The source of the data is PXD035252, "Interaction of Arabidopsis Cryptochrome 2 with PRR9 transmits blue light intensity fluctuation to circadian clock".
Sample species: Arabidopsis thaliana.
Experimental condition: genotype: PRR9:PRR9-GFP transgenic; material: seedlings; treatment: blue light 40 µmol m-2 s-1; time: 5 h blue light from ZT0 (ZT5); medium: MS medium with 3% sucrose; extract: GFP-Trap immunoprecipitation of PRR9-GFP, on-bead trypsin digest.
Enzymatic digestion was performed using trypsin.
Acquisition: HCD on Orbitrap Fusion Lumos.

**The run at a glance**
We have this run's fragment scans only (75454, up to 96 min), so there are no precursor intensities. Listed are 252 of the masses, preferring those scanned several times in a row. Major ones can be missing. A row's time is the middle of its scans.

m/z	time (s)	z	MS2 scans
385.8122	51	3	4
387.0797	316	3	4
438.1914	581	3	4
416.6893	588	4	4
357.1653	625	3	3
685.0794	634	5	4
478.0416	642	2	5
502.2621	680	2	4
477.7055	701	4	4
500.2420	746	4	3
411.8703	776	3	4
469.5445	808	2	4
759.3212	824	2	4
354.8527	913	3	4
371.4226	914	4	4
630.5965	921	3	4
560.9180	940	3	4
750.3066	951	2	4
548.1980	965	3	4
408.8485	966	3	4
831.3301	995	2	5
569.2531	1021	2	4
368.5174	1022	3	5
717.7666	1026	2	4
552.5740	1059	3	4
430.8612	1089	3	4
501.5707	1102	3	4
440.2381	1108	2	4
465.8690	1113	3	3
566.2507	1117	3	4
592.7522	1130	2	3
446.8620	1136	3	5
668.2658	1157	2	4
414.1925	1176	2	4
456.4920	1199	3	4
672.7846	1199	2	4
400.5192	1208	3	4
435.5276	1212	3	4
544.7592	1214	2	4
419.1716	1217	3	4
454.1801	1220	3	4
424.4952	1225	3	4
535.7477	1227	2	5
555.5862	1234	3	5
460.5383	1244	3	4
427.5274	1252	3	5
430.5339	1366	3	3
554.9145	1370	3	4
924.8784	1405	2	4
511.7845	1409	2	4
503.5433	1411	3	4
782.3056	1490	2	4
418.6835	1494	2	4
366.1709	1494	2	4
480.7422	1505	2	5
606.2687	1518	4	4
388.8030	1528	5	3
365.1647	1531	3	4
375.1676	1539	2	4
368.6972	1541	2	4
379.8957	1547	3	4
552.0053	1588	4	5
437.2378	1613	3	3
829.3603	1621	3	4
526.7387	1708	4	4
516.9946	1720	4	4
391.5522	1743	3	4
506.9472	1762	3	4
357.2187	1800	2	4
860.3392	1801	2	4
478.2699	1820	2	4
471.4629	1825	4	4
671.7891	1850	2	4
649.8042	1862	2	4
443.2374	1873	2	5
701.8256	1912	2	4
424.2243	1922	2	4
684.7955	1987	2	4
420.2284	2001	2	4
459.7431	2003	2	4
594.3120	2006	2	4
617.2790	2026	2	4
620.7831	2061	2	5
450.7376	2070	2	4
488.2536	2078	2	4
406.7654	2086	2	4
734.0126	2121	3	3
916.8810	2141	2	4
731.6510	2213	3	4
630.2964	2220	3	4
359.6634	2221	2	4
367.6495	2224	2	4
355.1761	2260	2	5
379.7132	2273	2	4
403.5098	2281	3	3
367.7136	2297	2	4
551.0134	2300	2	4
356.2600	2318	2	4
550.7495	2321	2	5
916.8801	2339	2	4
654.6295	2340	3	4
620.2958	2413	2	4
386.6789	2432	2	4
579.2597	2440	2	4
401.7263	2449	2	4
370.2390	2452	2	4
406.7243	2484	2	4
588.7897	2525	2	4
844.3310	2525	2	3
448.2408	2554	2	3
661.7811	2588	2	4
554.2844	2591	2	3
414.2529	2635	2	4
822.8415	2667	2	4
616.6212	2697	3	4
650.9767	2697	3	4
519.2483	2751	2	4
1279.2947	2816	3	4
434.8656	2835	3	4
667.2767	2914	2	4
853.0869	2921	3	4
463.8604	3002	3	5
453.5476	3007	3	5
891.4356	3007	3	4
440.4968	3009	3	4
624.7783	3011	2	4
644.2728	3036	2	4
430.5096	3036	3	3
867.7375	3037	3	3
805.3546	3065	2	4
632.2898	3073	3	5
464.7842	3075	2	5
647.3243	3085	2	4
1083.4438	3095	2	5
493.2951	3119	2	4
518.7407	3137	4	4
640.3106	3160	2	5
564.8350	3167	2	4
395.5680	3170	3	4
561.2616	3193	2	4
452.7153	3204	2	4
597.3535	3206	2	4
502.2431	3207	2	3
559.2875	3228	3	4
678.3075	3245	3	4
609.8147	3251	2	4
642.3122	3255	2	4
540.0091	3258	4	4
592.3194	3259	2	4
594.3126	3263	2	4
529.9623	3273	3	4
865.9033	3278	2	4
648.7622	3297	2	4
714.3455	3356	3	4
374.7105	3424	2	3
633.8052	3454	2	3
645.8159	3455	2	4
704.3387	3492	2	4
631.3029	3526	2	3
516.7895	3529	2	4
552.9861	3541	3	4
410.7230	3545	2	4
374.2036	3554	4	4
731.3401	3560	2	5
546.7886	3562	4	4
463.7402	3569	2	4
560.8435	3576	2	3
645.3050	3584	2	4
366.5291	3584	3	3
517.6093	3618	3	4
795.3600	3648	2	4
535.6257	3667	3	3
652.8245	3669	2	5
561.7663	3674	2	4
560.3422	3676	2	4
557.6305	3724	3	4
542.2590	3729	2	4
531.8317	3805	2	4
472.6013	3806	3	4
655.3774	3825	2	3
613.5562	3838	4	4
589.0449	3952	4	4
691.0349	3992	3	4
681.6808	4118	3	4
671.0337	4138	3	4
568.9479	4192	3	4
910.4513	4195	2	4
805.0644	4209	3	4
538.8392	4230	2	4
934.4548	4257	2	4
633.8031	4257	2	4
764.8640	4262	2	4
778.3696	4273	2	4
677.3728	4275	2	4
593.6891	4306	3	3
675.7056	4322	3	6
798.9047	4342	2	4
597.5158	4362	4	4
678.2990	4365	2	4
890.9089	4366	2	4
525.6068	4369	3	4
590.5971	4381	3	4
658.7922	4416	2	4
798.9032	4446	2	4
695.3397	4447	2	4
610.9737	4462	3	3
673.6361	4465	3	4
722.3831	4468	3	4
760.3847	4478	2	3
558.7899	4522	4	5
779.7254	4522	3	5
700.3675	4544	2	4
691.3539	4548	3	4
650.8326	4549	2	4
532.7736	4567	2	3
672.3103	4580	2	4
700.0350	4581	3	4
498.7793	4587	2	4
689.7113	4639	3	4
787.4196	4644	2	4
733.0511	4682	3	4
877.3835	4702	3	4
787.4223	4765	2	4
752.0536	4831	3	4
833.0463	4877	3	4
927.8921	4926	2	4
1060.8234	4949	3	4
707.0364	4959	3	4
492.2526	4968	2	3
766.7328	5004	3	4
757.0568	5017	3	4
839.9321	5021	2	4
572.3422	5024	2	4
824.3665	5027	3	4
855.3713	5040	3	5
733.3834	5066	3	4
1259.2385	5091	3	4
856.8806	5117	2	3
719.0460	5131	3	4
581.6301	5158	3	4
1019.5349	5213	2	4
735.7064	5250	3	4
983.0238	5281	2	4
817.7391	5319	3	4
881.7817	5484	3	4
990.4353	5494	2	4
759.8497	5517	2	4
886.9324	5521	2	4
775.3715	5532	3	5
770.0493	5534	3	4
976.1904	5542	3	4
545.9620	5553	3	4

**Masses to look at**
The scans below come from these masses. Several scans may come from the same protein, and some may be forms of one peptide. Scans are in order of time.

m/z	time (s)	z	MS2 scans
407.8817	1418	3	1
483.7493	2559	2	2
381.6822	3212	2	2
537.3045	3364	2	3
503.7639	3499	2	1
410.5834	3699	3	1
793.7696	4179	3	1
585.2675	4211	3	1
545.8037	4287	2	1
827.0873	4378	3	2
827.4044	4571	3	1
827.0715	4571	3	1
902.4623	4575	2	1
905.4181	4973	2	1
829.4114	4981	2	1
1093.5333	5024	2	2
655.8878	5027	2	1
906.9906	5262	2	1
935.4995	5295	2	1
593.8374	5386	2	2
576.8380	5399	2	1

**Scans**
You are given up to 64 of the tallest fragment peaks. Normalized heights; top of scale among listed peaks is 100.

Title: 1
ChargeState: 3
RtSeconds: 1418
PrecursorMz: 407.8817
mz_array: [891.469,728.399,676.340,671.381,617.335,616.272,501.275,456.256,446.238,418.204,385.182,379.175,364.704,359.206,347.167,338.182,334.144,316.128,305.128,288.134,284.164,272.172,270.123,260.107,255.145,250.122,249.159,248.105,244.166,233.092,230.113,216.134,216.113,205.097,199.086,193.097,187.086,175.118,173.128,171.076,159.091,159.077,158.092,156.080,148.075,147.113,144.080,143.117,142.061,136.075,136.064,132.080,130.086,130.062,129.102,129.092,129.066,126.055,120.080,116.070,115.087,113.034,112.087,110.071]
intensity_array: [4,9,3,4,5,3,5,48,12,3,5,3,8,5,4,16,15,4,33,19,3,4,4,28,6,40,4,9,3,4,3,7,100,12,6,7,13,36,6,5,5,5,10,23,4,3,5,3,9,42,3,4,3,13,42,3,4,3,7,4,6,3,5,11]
Matches:
- ESIYGSKPSPR isolated at M+1 [99%]
Peaks accounted for:
m/z 175.12: y1
m/z 272.17: y2
m/z 359.21: y3
m/z 456.26: y4
m/z 671.38: y6
m/z 728.40: y7
m/z 364.70: y7^2
m/z 891.47: y8
m/z 446.24: y8^2
m/z 158.09: y1-NH3
m/z 255.15: y2-NH3
m/z 284.16: y5-NH3^2
m/z 112.09: imm. R-NH3
m/z 136.08: imm. Y

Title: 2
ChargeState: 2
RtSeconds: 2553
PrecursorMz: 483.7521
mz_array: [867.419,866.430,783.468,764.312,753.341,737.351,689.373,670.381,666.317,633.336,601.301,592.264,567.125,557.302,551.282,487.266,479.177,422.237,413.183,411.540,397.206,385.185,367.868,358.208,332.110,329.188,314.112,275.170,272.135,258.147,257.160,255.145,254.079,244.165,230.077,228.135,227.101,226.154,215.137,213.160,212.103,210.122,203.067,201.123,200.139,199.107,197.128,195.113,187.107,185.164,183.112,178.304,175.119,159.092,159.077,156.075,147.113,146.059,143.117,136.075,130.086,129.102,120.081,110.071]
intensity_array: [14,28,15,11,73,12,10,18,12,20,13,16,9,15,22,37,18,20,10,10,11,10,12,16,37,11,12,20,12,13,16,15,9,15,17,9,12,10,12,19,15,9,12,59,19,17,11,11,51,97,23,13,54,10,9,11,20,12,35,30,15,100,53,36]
Matches:
- VLSDEFQK isolated at M+1 [99%]
Peaks accounted for:
m/z 147.11: y1
m/z 275.17: y2
m/z 422.24: y3
m/z 551.28: y4
m/z 666.32: y5
m/z 753.34: y6
m/z 866.43: y7
m/z 213.16: b2
m/z 129.10: y1-H2O
m/z 130.09: y1-NH3
m/z 257.16: y2-H2O
m/z 258.15: y2-NH3
m/z 397.21: b4-H2O
m/z 185.16: a2
m/z 332.11: internal SDE
m/z 479.18: internal SDEF
m/z 120.08: imm. F

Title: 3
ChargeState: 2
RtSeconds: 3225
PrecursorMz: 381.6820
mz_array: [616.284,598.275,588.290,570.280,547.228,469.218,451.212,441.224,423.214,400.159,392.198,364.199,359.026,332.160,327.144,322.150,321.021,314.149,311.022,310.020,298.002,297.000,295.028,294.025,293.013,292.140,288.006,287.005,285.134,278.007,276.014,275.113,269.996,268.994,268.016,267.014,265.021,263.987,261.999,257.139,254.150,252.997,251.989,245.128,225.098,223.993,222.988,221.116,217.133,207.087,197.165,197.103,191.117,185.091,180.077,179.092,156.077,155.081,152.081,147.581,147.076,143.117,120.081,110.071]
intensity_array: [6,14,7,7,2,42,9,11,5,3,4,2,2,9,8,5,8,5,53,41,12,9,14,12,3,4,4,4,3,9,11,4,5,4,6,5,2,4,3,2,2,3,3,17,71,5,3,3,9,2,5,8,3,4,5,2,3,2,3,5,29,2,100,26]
Matches:
- HSPFFAG [70%]
- something else [30%]
Peaks accounted for:
m/z 147.08: y2
m/z 225.10: b2
m/z 322.15: b3
m/z 469.22: b4
m/z 616.28: b5
m/z 207.09: b2-H2O
m/z 451.21: b4-H2O
m/z 598.28: b5-H2O
m/z 197.10: a2
m/z 441.22: a4
m/z 588.29: a5
m/z 185.09: internal SP
m/z 217.13: internal PF-CO
m/z 245.13: internal PF
m/z 314.15: internal SPF-H2O
m/z 332.16: internal SPF
m/z 392.20: internal PFF
m/z 110.07: imm. H
m/z 120.08: imm. F

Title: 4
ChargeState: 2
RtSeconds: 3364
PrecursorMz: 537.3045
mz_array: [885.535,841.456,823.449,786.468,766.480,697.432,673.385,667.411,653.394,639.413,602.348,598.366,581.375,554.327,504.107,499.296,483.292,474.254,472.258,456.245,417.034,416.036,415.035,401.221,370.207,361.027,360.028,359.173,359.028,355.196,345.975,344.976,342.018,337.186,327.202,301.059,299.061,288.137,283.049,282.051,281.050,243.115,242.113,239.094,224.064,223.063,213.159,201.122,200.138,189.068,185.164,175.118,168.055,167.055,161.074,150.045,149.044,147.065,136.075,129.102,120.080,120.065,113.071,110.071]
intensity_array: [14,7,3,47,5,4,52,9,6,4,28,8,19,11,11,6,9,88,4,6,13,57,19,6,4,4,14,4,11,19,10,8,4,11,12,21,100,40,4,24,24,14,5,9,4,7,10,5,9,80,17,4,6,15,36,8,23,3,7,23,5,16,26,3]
Matches:
- GMVLAKPGSIT [99%]
Peaks accounted for:
m/z 120.07: y1
m/z 474.25: y5
m/z 602.35: y6
m/z 673.39: y7
m/z 786.47: y8
m/z 885.54: y9
m/z 189.07: b2
m/z 288.14: b3
m/z 401.22: b4
m/z 472.26: b5
m/z 841.46: b9
m/z 456.25: y5-H2O
m/z 823.45: b9-H2O
m/z 161.07: a2
m/z 242.11: internal PGS
m/z 355.20: internal PGSI
m/z 370.21: internal KPGS

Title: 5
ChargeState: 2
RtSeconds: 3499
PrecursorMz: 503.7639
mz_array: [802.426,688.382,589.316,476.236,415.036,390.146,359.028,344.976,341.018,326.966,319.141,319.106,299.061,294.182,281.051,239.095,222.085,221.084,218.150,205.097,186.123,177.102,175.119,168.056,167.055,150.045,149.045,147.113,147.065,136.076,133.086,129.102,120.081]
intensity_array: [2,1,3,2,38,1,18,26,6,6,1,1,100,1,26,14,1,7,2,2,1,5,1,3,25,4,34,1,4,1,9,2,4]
Matches:
- GFNVIEEAK [90%]
Peaks accounted for:
m/z 147.11: y1
m/z 218.15: y2
m/z 476.24: y4
m/z 589.32: y5
m/z 688.38: y6
m/z 802.43: y7
m/z 205.10: b2
m/z 319.14: b3
m/z 129.10: y1-H2O
m/z 177.10: a2
m/z 120.08: imm. F

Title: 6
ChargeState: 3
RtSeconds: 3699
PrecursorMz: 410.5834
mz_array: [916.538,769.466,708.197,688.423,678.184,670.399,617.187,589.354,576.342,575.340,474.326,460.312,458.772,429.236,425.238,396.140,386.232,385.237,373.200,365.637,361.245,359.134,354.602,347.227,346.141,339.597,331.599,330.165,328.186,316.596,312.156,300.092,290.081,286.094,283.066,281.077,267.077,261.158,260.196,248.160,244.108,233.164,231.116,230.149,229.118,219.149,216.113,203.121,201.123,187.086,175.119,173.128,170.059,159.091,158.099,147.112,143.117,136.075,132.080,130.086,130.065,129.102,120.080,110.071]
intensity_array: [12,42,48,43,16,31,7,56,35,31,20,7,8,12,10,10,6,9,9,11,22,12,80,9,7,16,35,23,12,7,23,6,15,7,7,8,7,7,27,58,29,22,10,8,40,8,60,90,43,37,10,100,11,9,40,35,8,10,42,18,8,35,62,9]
Matches:
- SILFVGRPGVGK [90%]
Peaks accounted for:
m/z 147.11: y1
m/z 670.40: y7
m/z 769.47: y8
m/z 385.24: y8^2
m/z 916.54: y9
m/z 458.77: y9^2
m/z 201.12: b2
m/z 129.10: y1-H2O
m/z 130.09: y1-NH3
m/z 173.13: a2
m/z 120.08: imm. F
Looks chimeric with: MVDLTLK [z=2] - b2 231.12, y2 260.20, b3 346.14, y3 361.25, y4 474.33, y5 589.35, y6 688.42

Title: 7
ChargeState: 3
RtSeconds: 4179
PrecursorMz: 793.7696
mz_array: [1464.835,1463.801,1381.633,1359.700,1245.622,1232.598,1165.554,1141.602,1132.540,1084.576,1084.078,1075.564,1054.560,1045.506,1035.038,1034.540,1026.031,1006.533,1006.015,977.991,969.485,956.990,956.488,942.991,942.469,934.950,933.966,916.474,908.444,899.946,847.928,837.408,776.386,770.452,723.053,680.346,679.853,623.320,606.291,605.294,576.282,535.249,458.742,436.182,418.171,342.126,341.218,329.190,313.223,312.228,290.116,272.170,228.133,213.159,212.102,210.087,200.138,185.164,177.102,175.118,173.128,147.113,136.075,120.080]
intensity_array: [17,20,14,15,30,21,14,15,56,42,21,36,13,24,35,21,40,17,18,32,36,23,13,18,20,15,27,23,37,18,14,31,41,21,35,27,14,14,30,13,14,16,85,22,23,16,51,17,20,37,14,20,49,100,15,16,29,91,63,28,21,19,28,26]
Matches:
- VIVIAATNRPEALDSALC[+57.0215]RPGR [90%]
Peaks accounted for:
m/z 175.12: y1
m/z 329.19: y3
m/z 916.47: y8
m/z 458.74: y8^2
m/z 942.47: y17^2
m/z 977.99: y18^2
m/z 1034.54: y19^2
m/z 1084.08: y20^2
m/z 723.05: y20^3
m/z 213.16: b2
m/z 312.23: b3
m/z 1463.80: b14
m/z 847.93: y15-NH3^2
m/z 933.97: y17-NH3^2
m/z 969.49: y18-NH3^2
m/z 1026.03: y19-NH3^2
m/z 1075.56: y20-NH3^2
m/z 185.16: a2
m/z 1035.04: y19^2 M+1
m/z 1084.58: y20^2 M+1

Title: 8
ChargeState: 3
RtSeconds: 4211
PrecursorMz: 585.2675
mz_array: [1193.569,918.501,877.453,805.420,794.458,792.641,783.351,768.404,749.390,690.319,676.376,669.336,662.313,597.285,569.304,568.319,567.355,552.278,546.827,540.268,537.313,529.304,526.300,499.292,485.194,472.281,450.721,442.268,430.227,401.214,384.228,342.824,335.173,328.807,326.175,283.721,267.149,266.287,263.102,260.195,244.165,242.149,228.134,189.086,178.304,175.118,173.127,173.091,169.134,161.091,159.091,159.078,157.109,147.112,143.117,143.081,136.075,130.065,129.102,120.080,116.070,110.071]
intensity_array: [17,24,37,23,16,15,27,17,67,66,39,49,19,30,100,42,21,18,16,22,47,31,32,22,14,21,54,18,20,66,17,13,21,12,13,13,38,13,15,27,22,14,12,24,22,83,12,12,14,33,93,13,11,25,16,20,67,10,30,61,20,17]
Matches:
- STWGEDC[+57.0215]LEFKPER [99%]
Peaks accounted for:
m/z 175.12: y1
m/z 401.21: y3
m/z 529.30: y4
m/z 676.38: y5
m/z 805.42: y6
m/z 918.50: y7
m/z 1193.57: y9
m/z 597.29: y9^2
m/z 690.32: y11^2
m/z 783.35: y12^2
m/z 189.09: b2
m/z 157.11: y1-H2O
m/z 161.09: a2
m/z 120.08: imm. F
m/z 159.09: imm. W

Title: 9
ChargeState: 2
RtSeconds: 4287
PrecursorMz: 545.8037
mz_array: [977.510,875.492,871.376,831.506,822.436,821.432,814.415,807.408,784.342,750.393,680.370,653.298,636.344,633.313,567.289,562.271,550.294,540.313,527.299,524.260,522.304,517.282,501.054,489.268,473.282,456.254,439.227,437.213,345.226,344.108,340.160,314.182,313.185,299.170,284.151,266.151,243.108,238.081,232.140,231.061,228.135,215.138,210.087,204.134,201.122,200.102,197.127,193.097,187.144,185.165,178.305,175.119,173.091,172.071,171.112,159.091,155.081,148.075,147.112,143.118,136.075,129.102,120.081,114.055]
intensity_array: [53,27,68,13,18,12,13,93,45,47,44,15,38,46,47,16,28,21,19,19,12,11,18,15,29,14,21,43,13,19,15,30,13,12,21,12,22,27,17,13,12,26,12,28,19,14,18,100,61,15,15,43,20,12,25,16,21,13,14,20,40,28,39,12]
Matches:
- LGLGNYQLGR [99%]
Peaks accounted for:
m/z 175.12: y1
m/z 232.14: y2
m/z 345.23: y3
m/z 473.28: y4
m/z 636.34: y5
m/z 750.39: y6
m/z 807.41: y7
m/z 977.51: y9
m/z 171.11: b2
m/z 456.25: y4-NH3
m/z 143.12: a2
m/z 228.14: internal GLG
m/z 299.17: internal QLG
m/z 136.08: imm. Y

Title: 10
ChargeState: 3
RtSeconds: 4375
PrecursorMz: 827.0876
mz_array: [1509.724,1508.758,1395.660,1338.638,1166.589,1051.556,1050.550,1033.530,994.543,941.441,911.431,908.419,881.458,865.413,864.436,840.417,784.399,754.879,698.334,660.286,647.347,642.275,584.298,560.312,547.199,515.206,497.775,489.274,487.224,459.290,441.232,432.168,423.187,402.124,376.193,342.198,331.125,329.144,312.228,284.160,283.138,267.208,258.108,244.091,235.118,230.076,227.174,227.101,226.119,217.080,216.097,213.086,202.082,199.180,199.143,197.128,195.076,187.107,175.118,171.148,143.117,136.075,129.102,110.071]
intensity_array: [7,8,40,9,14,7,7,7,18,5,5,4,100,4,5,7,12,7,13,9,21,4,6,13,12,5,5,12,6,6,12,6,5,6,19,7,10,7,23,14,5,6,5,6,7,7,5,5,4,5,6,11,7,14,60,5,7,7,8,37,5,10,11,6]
Matches:
- VVIIDTSNEIGGDGDIPHSAIGGSR [99%]
Peaks accounted for:
m/z 175.12: y1
m/z 376.19: y4
m/z 489.27: y5
m/z 560.31: y6
m/z 647.35: y7
m/z 784.40: y8
m/z 881.46: y9
m/z 441.23: y9^2
m/z 994.54: y10
m/z 497.78: y10^2
m/z 1166.59: y12
m/z 1338.64: y14
m/z 1395.66: y15
m/z 698.33: y15^2
m/z 1508.76: y16
m/z 754.88: y16^2
m/z 199.14: b2
m/z 312.23: b3
m/z 864.44: y9-NH3
m/z 171.15: a2
m/z 199.18: internal II-CO
m/z 202.08: internal SN
m/z 216.10: internal NE-CO
m/z 217.08: internal DT
m/z 227.17: internal II
m/z 230.08: internal GGD
m/z 235.12: internal PH
m/z 244.09: internal NE
m/z 331.13: internal SNE
m/z 110.07: imm. H

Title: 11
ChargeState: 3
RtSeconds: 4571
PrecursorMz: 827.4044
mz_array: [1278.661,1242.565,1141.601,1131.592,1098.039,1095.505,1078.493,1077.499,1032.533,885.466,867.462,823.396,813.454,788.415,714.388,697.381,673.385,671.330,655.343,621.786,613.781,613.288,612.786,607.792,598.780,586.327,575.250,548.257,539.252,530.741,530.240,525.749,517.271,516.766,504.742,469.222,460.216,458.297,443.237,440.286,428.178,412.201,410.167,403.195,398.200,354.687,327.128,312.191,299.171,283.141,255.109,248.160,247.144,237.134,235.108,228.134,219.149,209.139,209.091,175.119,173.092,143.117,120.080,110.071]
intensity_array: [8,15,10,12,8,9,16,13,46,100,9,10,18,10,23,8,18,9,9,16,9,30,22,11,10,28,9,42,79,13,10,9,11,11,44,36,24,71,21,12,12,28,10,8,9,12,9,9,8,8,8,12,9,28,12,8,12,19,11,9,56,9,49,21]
Matches:
- HVSETMLMNASFVFPDNTPLTK isolated at M+1 [85%]
- something else [15%]
Peaks accounted for:
m/z 248.16: y2
m/z 458.30: y4
m/z 673.39: y6
m/z 788.42: y7
m/z 885.47: y8
m/z 443.24: y8^2
m/z 1032.53: y9
m/z 516.77: y9^2
m/z 1131.59: y10
m/z 1278.66: y11
m/z 237.13: b2
m/z 440.29: y4-H2O
m/z 867.46: y8-H2O
m/z 209.14: a2
m/z 312.19: internal TPL
m/z 327.13: internal PDN
m/z 428.18: internal PDNT
m/z 110.07: imm. H
m/z 120.08: imm. F
m/z 517.27: y9^2 M+1

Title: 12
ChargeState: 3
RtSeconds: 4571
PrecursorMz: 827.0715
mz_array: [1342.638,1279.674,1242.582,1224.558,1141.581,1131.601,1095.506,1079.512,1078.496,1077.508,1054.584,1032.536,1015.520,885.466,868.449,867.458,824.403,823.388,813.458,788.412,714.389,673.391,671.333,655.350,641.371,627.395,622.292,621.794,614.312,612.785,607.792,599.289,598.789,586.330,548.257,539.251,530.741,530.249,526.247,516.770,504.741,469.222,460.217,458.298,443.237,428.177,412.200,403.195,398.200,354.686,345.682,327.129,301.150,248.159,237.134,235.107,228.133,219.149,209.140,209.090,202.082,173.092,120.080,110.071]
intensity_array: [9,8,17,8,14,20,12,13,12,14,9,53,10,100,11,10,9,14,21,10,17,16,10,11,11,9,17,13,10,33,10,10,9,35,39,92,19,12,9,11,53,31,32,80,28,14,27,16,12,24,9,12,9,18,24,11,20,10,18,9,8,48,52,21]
Matches:
- HVSETMLMNASFVFPDNTPLTK [90%]
Peaks accounted for:
m/z 248.16: y2
m/z 458.30: y4
m/z 673.39: y6
m/z 788.41: y7
m/z 885.47: y8
m/z 443.24: y8^2
m/z 1032.54: y9
m/z 516.77: y9^2
m/z 1131.60: y10
m/z 237.13: b2
m/z 867.46: y8-H2O
m/z 209.14: a2
m/z 327.13: internal PDN
m/z 428.18: internal PDNT
m/z 110.07: imm. H
m/z 120.08: imm. F

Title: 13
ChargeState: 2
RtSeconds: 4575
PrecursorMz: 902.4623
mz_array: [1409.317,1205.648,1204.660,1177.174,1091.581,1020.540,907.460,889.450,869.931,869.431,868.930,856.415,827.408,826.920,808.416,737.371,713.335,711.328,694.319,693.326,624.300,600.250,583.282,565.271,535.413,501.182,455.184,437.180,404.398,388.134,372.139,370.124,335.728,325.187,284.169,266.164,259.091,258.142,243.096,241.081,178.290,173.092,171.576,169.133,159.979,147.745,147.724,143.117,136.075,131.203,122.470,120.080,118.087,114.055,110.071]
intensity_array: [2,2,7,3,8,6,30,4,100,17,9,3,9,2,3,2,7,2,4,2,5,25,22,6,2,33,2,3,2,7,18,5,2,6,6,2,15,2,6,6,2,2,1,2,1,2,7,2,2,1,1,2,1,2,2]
Matches:
- [+42.0106]-AEEEVIAIPVQPSDHK [99%]
Peaks accounted for:
m/z 284.17: y2
m/z 583.28: y5
m/z 907.46: y8
m/z 1020.54: y9
m/z 1091.58: y10
m/z 1204.66: y11
m/z 114.06: b1
m/z 243.10: b2
m/z 372.14: b3
m/z 501.18: b4
m/z 600.25: b5
m/z 713.34: b6
m/z 565.27: y5-H2O
m/z 693.33: y6-H2O
m/z 694.32: y6-NH3
m/z 889.45: y8-H2O
m/z 241.08: internal EE-H2O
m/z 259.09: internal EE
m/z 325.19: internal PVQ
m/z 370.12: internal EEE-H2O
m/z 388.13: internal EEE
m/z 437.18: internal PSDH
m/z 624.30: internal PVQPSD
m/z 110.07: imm. H

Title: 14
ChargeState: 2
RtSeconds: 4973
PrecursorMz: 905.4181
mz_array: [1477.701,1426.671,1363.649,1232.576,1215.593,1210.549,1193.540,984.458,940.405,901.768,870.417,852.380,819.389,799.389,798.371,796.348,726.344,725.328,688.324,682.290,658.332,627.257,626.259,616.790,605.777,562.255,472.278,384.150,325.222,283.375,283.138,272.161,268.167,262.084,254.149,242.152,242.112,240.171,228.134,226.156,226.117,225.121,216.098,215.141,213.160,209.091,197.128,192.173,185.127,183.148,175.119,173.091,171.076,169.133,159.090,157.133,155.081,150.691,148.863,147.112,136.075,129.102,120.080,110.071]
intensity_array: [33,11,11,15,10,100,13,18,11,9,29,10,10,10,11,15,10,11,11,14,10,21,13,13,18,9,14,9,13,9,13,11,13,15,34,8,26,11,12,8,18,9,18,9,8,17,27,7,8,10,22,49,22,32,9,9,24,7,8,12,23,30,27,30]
Matches:
- TC[+57.0215]APGLPENGFASAFDR [90%]
Peaks accounted for:
m/z 175.12: y1
m/z 870.42: y8
m/z 984.46: y9
m/z 1210.55: y11
m/z 605.78: y11^2
m/z 1477.70: y14
m/z 262.08: b2
m/z 940.41: b9
m/z 796.35: y7-NH3
m/z 1193.54: y11-NH3
m/z 1363.65: y13-NH3
m/z 226.12: internal APG
m/z 268.17: internal PGL
m/z 120.08: imm. F

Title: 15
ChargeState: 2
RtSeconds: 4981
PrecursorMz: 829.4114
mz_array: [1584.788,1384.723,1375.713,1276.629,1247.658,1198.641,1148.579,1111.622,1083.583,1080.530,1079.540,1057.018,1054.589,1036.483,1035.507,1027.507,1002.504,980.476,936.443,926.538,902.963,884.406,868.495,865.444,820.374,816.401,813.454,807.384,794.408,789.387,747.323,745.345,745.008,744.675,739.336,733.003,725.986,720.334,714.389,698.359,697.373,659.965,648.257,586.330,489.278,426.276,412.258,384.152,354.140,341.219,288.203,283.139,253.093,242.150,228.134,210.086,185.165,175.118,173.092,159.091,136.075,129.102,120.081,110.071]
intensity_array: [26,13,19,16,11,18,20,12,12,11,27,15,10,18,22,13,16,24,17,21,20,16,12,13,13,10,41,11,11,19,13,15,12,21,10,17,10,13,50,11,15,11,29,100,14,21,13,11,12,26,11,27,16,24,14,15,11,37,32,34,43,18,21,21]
Matches:
- QTYSVVDAASASVFGR [90%]
Peaks accounted for:
m/z 175.12: y1
m/z 794.41: y8
m/z 865.44: y9
m/z 980.48: y10
m/z 1079.54: y11
m/z 120.08: imm. F
m/z 136.08: imm. Y

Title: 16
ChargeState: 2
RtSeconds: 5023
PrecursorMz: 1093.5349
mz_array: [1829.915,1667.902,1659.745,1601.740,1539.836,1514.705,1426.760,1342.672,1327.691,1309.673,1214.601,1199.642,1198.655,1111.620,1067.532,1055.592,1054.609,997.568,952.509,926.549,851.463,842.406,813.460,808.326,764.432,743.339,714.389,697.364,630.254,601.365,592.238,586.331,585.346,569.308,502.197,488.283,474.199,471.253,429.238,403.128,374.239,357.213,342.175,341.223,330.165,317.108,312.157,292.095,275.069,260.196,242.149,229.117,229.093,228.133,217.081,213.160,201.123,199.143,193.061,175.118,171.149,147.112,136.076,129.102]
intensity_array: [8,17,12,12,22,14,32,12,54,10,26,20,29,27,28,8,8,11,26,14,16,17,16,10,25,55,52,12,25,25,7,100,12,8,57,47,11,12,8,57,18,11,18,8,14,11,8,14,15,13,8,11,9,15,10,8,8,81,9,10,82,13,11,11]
Matches:
- VVLDTGSGDQFDTSYLNNLK [99%]
Peaks accounted for:
m/z 147.11: y1
m/z 260.20: y2
m/z 374.24: y3
m/z 488.28: y4
m/z 601.37: y5
m/z 764.43: y6
m/z 851.46: y7
m/z 952.51: y8
m/z 1067.53: y9
m/z 1214.60: y10
m/z 1342.67: y11
m/z 1514.71: y13
m/z 1601.74: y14
m/z 199.14: b2
m/z 129.10: y1-H2O
m/z 357.21: y3-NH3
m/z 471.25: y4-NH3
m/z 171.15: a2
m/z 312.16: internal LDT-H2O
m/z 317.11: internal GSGD
m/z 330.17: internal LDT
m/z 342.18: internal LNN
m/z 136.08: imm. Y

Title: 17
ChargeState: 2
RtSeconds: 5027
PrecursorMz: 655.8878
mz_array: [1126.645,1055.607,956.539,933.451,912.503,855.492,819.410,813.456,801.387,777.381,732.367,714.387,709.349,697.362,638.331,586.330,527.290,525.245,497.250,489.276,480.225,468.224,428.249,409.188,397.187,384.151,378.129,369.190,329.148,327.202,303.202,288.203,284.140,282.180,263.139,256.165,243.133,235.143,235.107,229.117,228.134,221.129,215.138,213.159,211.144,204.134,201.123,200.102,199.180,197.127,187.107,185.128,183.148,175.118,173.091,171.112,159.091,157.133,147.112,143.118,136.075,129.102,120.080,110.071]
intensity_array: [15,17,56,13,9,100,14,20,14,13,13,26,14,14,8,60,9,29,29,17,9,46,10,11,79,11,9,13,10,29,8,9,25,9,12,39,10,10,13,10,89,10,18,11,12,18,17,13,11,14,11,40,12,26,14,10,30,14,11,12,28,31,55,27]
Matches:
- LAAVTPLVEELR [99%]
Peaks accounted for:
m/z 175.12: y1
m/z 288.20: y2
m/z 855.49: y7
m/z 428.25: y7^2
m/z 956.54: y8
m/z 1055.61: y9
m/z 1126.65: y10
m/z 185.13: b2
m/z 256.17: b3
m/z 157.13: a2

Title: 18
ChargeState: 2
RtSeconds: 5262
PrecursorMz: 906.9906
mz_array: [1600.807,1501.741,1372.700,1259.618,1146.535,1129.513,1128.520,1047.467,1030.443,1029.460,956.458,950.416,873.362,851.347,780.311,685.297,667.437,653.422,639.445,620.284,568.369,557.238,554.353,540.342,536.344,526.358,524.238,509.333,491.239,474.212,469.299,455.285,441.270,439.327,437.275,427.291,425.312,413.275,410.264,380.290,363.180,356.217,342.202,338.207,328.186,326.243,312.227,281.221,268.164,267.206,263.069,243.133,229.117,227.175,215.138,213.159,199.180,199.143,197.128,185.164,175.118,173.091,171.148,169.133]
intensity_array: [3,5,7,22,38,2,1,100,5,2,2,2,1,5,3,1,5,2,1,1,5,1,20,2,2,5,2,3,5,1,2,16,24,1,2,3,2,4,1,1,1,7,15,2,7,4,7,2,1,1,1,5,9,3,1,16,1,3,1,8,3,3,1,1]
Matches:
- IVVELIVPVAC[+57.0215]EQGMR [99%]
Peaks accounted for:
m/z 175.12: y1
m/z 363.18: y3
m/z 491.24: y4
m/z 620.28: y5
m/z 780.31: y6
m/z 851.35: y7
m/z 950.42: y8
m/z 1047.47: y9
m/z 524.24: y9^2
m/z 1146.54: y10
m/z 1259.62: y11
m/z 1372.70: y12
m/z 1501.74: y13
m/z 1600.81: y14
m/z 213.16: b2
m/z 312.23: b3
m/z 441.27: b4
m/z 554.35: b5
m/z 667.44: b6
m/z 474.21: y4-NH3
m/z 1029.46: y9-H2O
m/z 1030.44: y9-NH3
m/z 1128.52: y10-H2O
m/z 1129.51: y10-NH3
m/z 536.34: b5-H2O
m/z 185.16: a2
m/z 413.28: a4
m/z 526.36: a5
m/z 639.45: a6
m/z 169.13: internal VP-CO
m/z 171.15: internal VV-CO
m/z 197.13: internal VP
m/z 199.14: internal VV
m/z 199.18: internal LI-CO
m/z 215.14: internal EL-CO
m/z 227.18: internal LI
m/z 229.12: internal VE
m/z 243.13: internal EL
m/z 268.16: internal PVA
m/z 326.24: internal LIV
m/z 328.19: internal VVE
m/z 338.21: internal ELI-H2O
m/z 342.20: internal VEL
m/z 356.22: internal ELI
m/z 455.29: internal VELI
m/z 557.24: internal PVAC[+57.0215]E
m/z 685.30: internal PVAC[+57.0215]EQ

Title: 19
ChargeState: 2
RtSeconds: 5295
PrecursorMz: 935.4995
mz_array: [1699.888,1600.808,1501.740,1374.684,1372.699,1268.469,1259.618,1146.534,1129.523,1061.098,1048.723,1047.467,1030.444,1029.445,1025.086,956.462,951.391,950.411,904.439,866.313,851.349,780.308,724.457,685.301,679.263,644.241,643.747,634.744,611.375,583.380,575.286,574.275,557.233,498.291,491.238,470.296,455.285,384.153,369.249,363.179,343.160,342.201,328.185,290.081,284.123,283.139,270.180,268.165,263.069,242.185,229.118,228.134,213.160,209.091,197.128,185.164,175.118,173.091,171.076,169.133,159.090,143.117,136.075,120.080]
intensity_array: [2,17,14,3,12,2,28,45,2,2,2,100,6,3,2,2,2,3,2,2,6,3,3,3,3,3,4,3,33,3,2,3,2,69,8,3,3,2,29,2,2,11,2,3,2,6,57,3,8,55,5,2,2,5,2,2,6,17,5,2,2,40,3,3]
Compared with scan 18, the neutral mass is about 57.02 Da heavier. The peaks in common include that scan's y7, y8, y9, y10, y11, y12, y13 and y14. Moved by the same mass: that scan's b2 to 270.18, b3 to 369.25, b4 to 498.29, b5 to 611.38, b6 to 724.46.
Matches:
- [+57.0215]-IVVELIVPVAC[+57.0215]EQGMR [90%]
Peaks accounted for:
m/z 175.12: y1
m/z 363.18: y3
m/z 491.24: y4
m/z 780.31: y6
m/z 851.35: y7
m/z 950.41: y8
m/z 1047.47: y9
m/z 1146.53: y10
m/z 1259.62: y11
m/z 1372.70: y12
m/z 1501.74: y13
m/z 1600.81: y14
m/z 1699.89: y15
m/z 270.18: b2
m/z 369.25: b3
m/z 498.29: b4
m/z 611.38: b5
m/z 724.46: b6
m/z 1030.44: y9-NH3
m/z 143.12: a1
m/z 242.19: a2
m/z 470.30: a4
m/z 583.38: a5
m/z 169.13: internal VP-CO
m/z 185.16: internal IV-CO
m/z 197.13: internal VP
m/z 213.16: internal IV
m/z 229.12: internal VE
m/z 268.17: internal PVA
m/z 290.08: internal C[+57.0215]E
m/z 328.19: internal VVE
m/z 342.20: internal VEL
m/z 455.29: internal VELI
m/z 557.23: internal PVAC[+57.0215]E

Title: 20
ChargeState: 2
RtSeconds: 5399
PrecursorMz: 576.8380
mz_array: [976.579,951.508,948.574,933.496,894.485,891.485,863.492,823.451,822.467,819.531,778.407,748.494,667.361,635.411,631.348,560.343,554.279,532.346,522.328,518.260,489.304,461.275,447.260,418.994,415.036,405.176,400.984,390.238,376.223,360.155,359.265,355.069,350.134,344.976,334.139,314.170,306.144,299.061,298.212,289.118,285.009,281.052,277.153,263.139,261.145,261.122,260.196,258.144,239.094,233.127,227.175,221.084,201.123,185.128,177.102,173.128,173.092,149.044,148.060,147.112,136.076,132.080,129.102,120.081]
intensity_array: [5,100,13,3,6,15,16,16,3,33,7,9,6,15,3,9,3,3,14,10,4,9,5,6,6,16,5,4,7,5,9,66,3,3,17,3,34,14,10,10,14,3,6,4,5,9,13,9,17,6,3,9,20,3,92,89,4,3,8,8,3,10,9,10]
Matches:
- [+57.0215]-FEAIIYVLK [90%]
Peaks accounted for:
m/z 147.11: y1
m/z 260.20: y2
m/z 359.27: y3
m/z 522.33: y4
m/z 635.41: y5
m/z 748.49: y6
m/z 819.53: y7
m/z 948.57: y8
m/z 334.14: b2
m/z 405.18: b3
m/z 518.26: b4
m/z 631.35: b5
m/z 129.10: y1-H2O
m/z 177.10: a1
m/z 306.14: a2
m/z 298.21: internal AII
m/z 314.17: internal EAI
m/z 376.22: internal IYV
m/z 390.24: internal IIY
m/z 461.28: internal AIIY
m/z 489.30: internal IIYV
m/z 120.08: imm. F
m/z 136.08: imm. Y

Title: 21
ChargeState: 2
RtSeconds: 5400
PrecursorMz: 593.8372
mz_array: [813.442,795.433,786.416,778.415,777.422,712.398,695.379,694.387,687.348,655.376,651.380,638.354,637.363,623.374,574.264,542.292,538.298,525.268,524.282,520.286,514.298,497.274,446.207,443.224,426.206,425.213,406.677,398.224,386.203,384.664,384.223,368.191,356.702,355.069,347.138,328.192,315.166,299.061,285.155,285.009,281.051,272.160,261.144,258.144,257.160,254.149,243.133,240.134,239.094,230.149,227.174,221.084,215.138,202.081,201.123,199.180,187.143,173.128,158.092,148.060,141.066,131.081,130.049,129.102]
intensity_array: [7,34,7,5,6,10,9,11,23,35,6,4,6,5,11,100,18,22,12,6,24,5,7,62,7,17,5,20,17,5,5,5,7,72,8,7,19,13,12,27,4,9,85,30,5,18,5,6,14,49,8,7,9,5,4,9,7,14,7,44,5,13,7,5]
Matches:
- [+57.0215]-TVGAGVIGTILE [55%]
- something else [45%]
Peaks accounted for:
m/z 148.06: y1
m/z 261.14: y2
m/z 258.14: b2
m/z 315.17: b3
m/z 386.20: b4
m/z 443.22: b5
m/z 542.29: b6
m/z 655.38: b7
m/z 712.40: b8
m/z 813.44: b9
m/z 130.05: y1-H2O
m/z 243.13: y2-H2O
m/z 240.13: b2-H2O
m/z 368.19: b4-H2O
m/z 425.21: b5-H2O
m/z 524.28: b6-H2O
m/z 637.36: b7-H2O
m/z 694.39: b8-H2O
m/z 795.43: b9-H2O
m/z 131.08: a1
m/z 230.15: a2
m/z 514.30: a6
m/z 187.14: internal TI-CO
m/z 199.18: internal IL-CO
m/z 215.14: internal TI
m/z 227.17: internal IL
m/z 254.15: internal IGT-H2O
m/z 272.16: internal IGT
m/z 285.16: internal VGAG

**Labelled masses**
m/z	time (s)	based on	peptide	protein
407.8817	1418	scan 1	ESIYGSKPSPR isolated at M+1	MAP65-6 (or a close relative)
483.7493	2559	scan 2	VLSDEFQK isolated at M+1	hypothetical protein (A0A7G2DZT1)
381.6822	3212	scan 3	HSPFFAG (uncertain)	TUFA, if the peptide is right
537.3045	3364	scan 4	GMVLAKPGSIT	TUFA
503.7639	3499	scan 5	GFNVIEEAK	PER70
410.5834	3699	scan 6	SILFVGRPGVGK	hypothetical protein (A0A7G2DZT1)
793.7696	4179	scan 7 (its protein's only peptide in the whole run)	VIVIAATNRPEALDSALC[+57.0215]RPGR	FTSHI3 (rests on one peptide)
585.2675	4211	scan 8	STWGEDC[+57.0215]LEFKPER	CYP86A2 (or a close relative)
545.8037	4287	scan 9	LGLGNYQLGR	XI-I
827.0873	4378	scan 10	VVIIDTSNEIGGDGDIPHSAIGGSR	hypothetical protein (A0A7G2DZT1)
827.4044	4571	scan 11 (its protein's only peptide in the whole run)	HVSETMLMNASFVFPDNTPLTK isolated at M+1	ASN3 (rests on one peptide)
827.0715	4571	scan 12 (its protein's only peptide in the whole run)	HVSETMLMNASFVFPDNTPLTK	ASN3 (rests on one peptide)
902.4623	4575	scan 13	[+42.0106]-AEEEVIAIPVQPSDHK	hypothetical protein (A0A7G2DXR5)
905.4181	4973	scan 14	TC[+57.0215]APGLPENGFASAFDR	CYP86A2 (or a close relative)
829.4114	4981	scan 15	QTYSVVDAASASVFGR	CYP65
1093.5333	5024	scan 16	VVLDTGSGDQFDTSYLNNLK	PER70
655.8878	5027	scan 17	LAAVTPLVEELR	MAP65-6
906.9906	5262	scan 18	IVVELIVPVAC[+57.0215]EQGMR	TUFA
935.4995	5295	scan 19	[+57.0215]-IVVELIVPVAC[+57.0215]EQGMR	TUFA
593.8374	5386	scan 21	[+57.0215]-TVGAGVIGTILE (uncertain)	TUFA, if the peptide is right
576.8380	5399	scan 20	[+57.0215]-FEAIIYVLK	TUFA

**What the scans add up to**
- Scans 1 and 17: 2 peptides of 65-kDa microtubule-associated protein 6 (MAP65-6, Q9SIS3). These scans cover residues 108-119 and 505-515 of its 608 residues. 1 of the peptides could also come from a close relative.
- Scans 2, 6 and 10: 3 peptides of hypothetical protein (AT9943_LOCUS2806, A0A7G2DZT1). These scans cover residues 381-392, 402-409 and 411-435 of its 594 residues.
- Scans 4, 18, 19 and 20: 3 peptides of Elongation factor Tu, chloroplastic (TUFA, P17745). These scans cover residues 367-377, 382-390 and 441-456 of its 476 residues. Scans 3 and 21 may belong here too.
- Scans 5 and 16: 2 peptides of Peroxidase 70 (PER70, Q9FMI7). These scans cover residues 104-112 and 244-263 of its 330 residues.
- Scans 8 and 14: 2 peptides of Cytochrome P450 86A2 (CYP86A2, O23066). These scans cover residues 198-214 and 419-432 of its 553 residues. Each could also come from a close relative.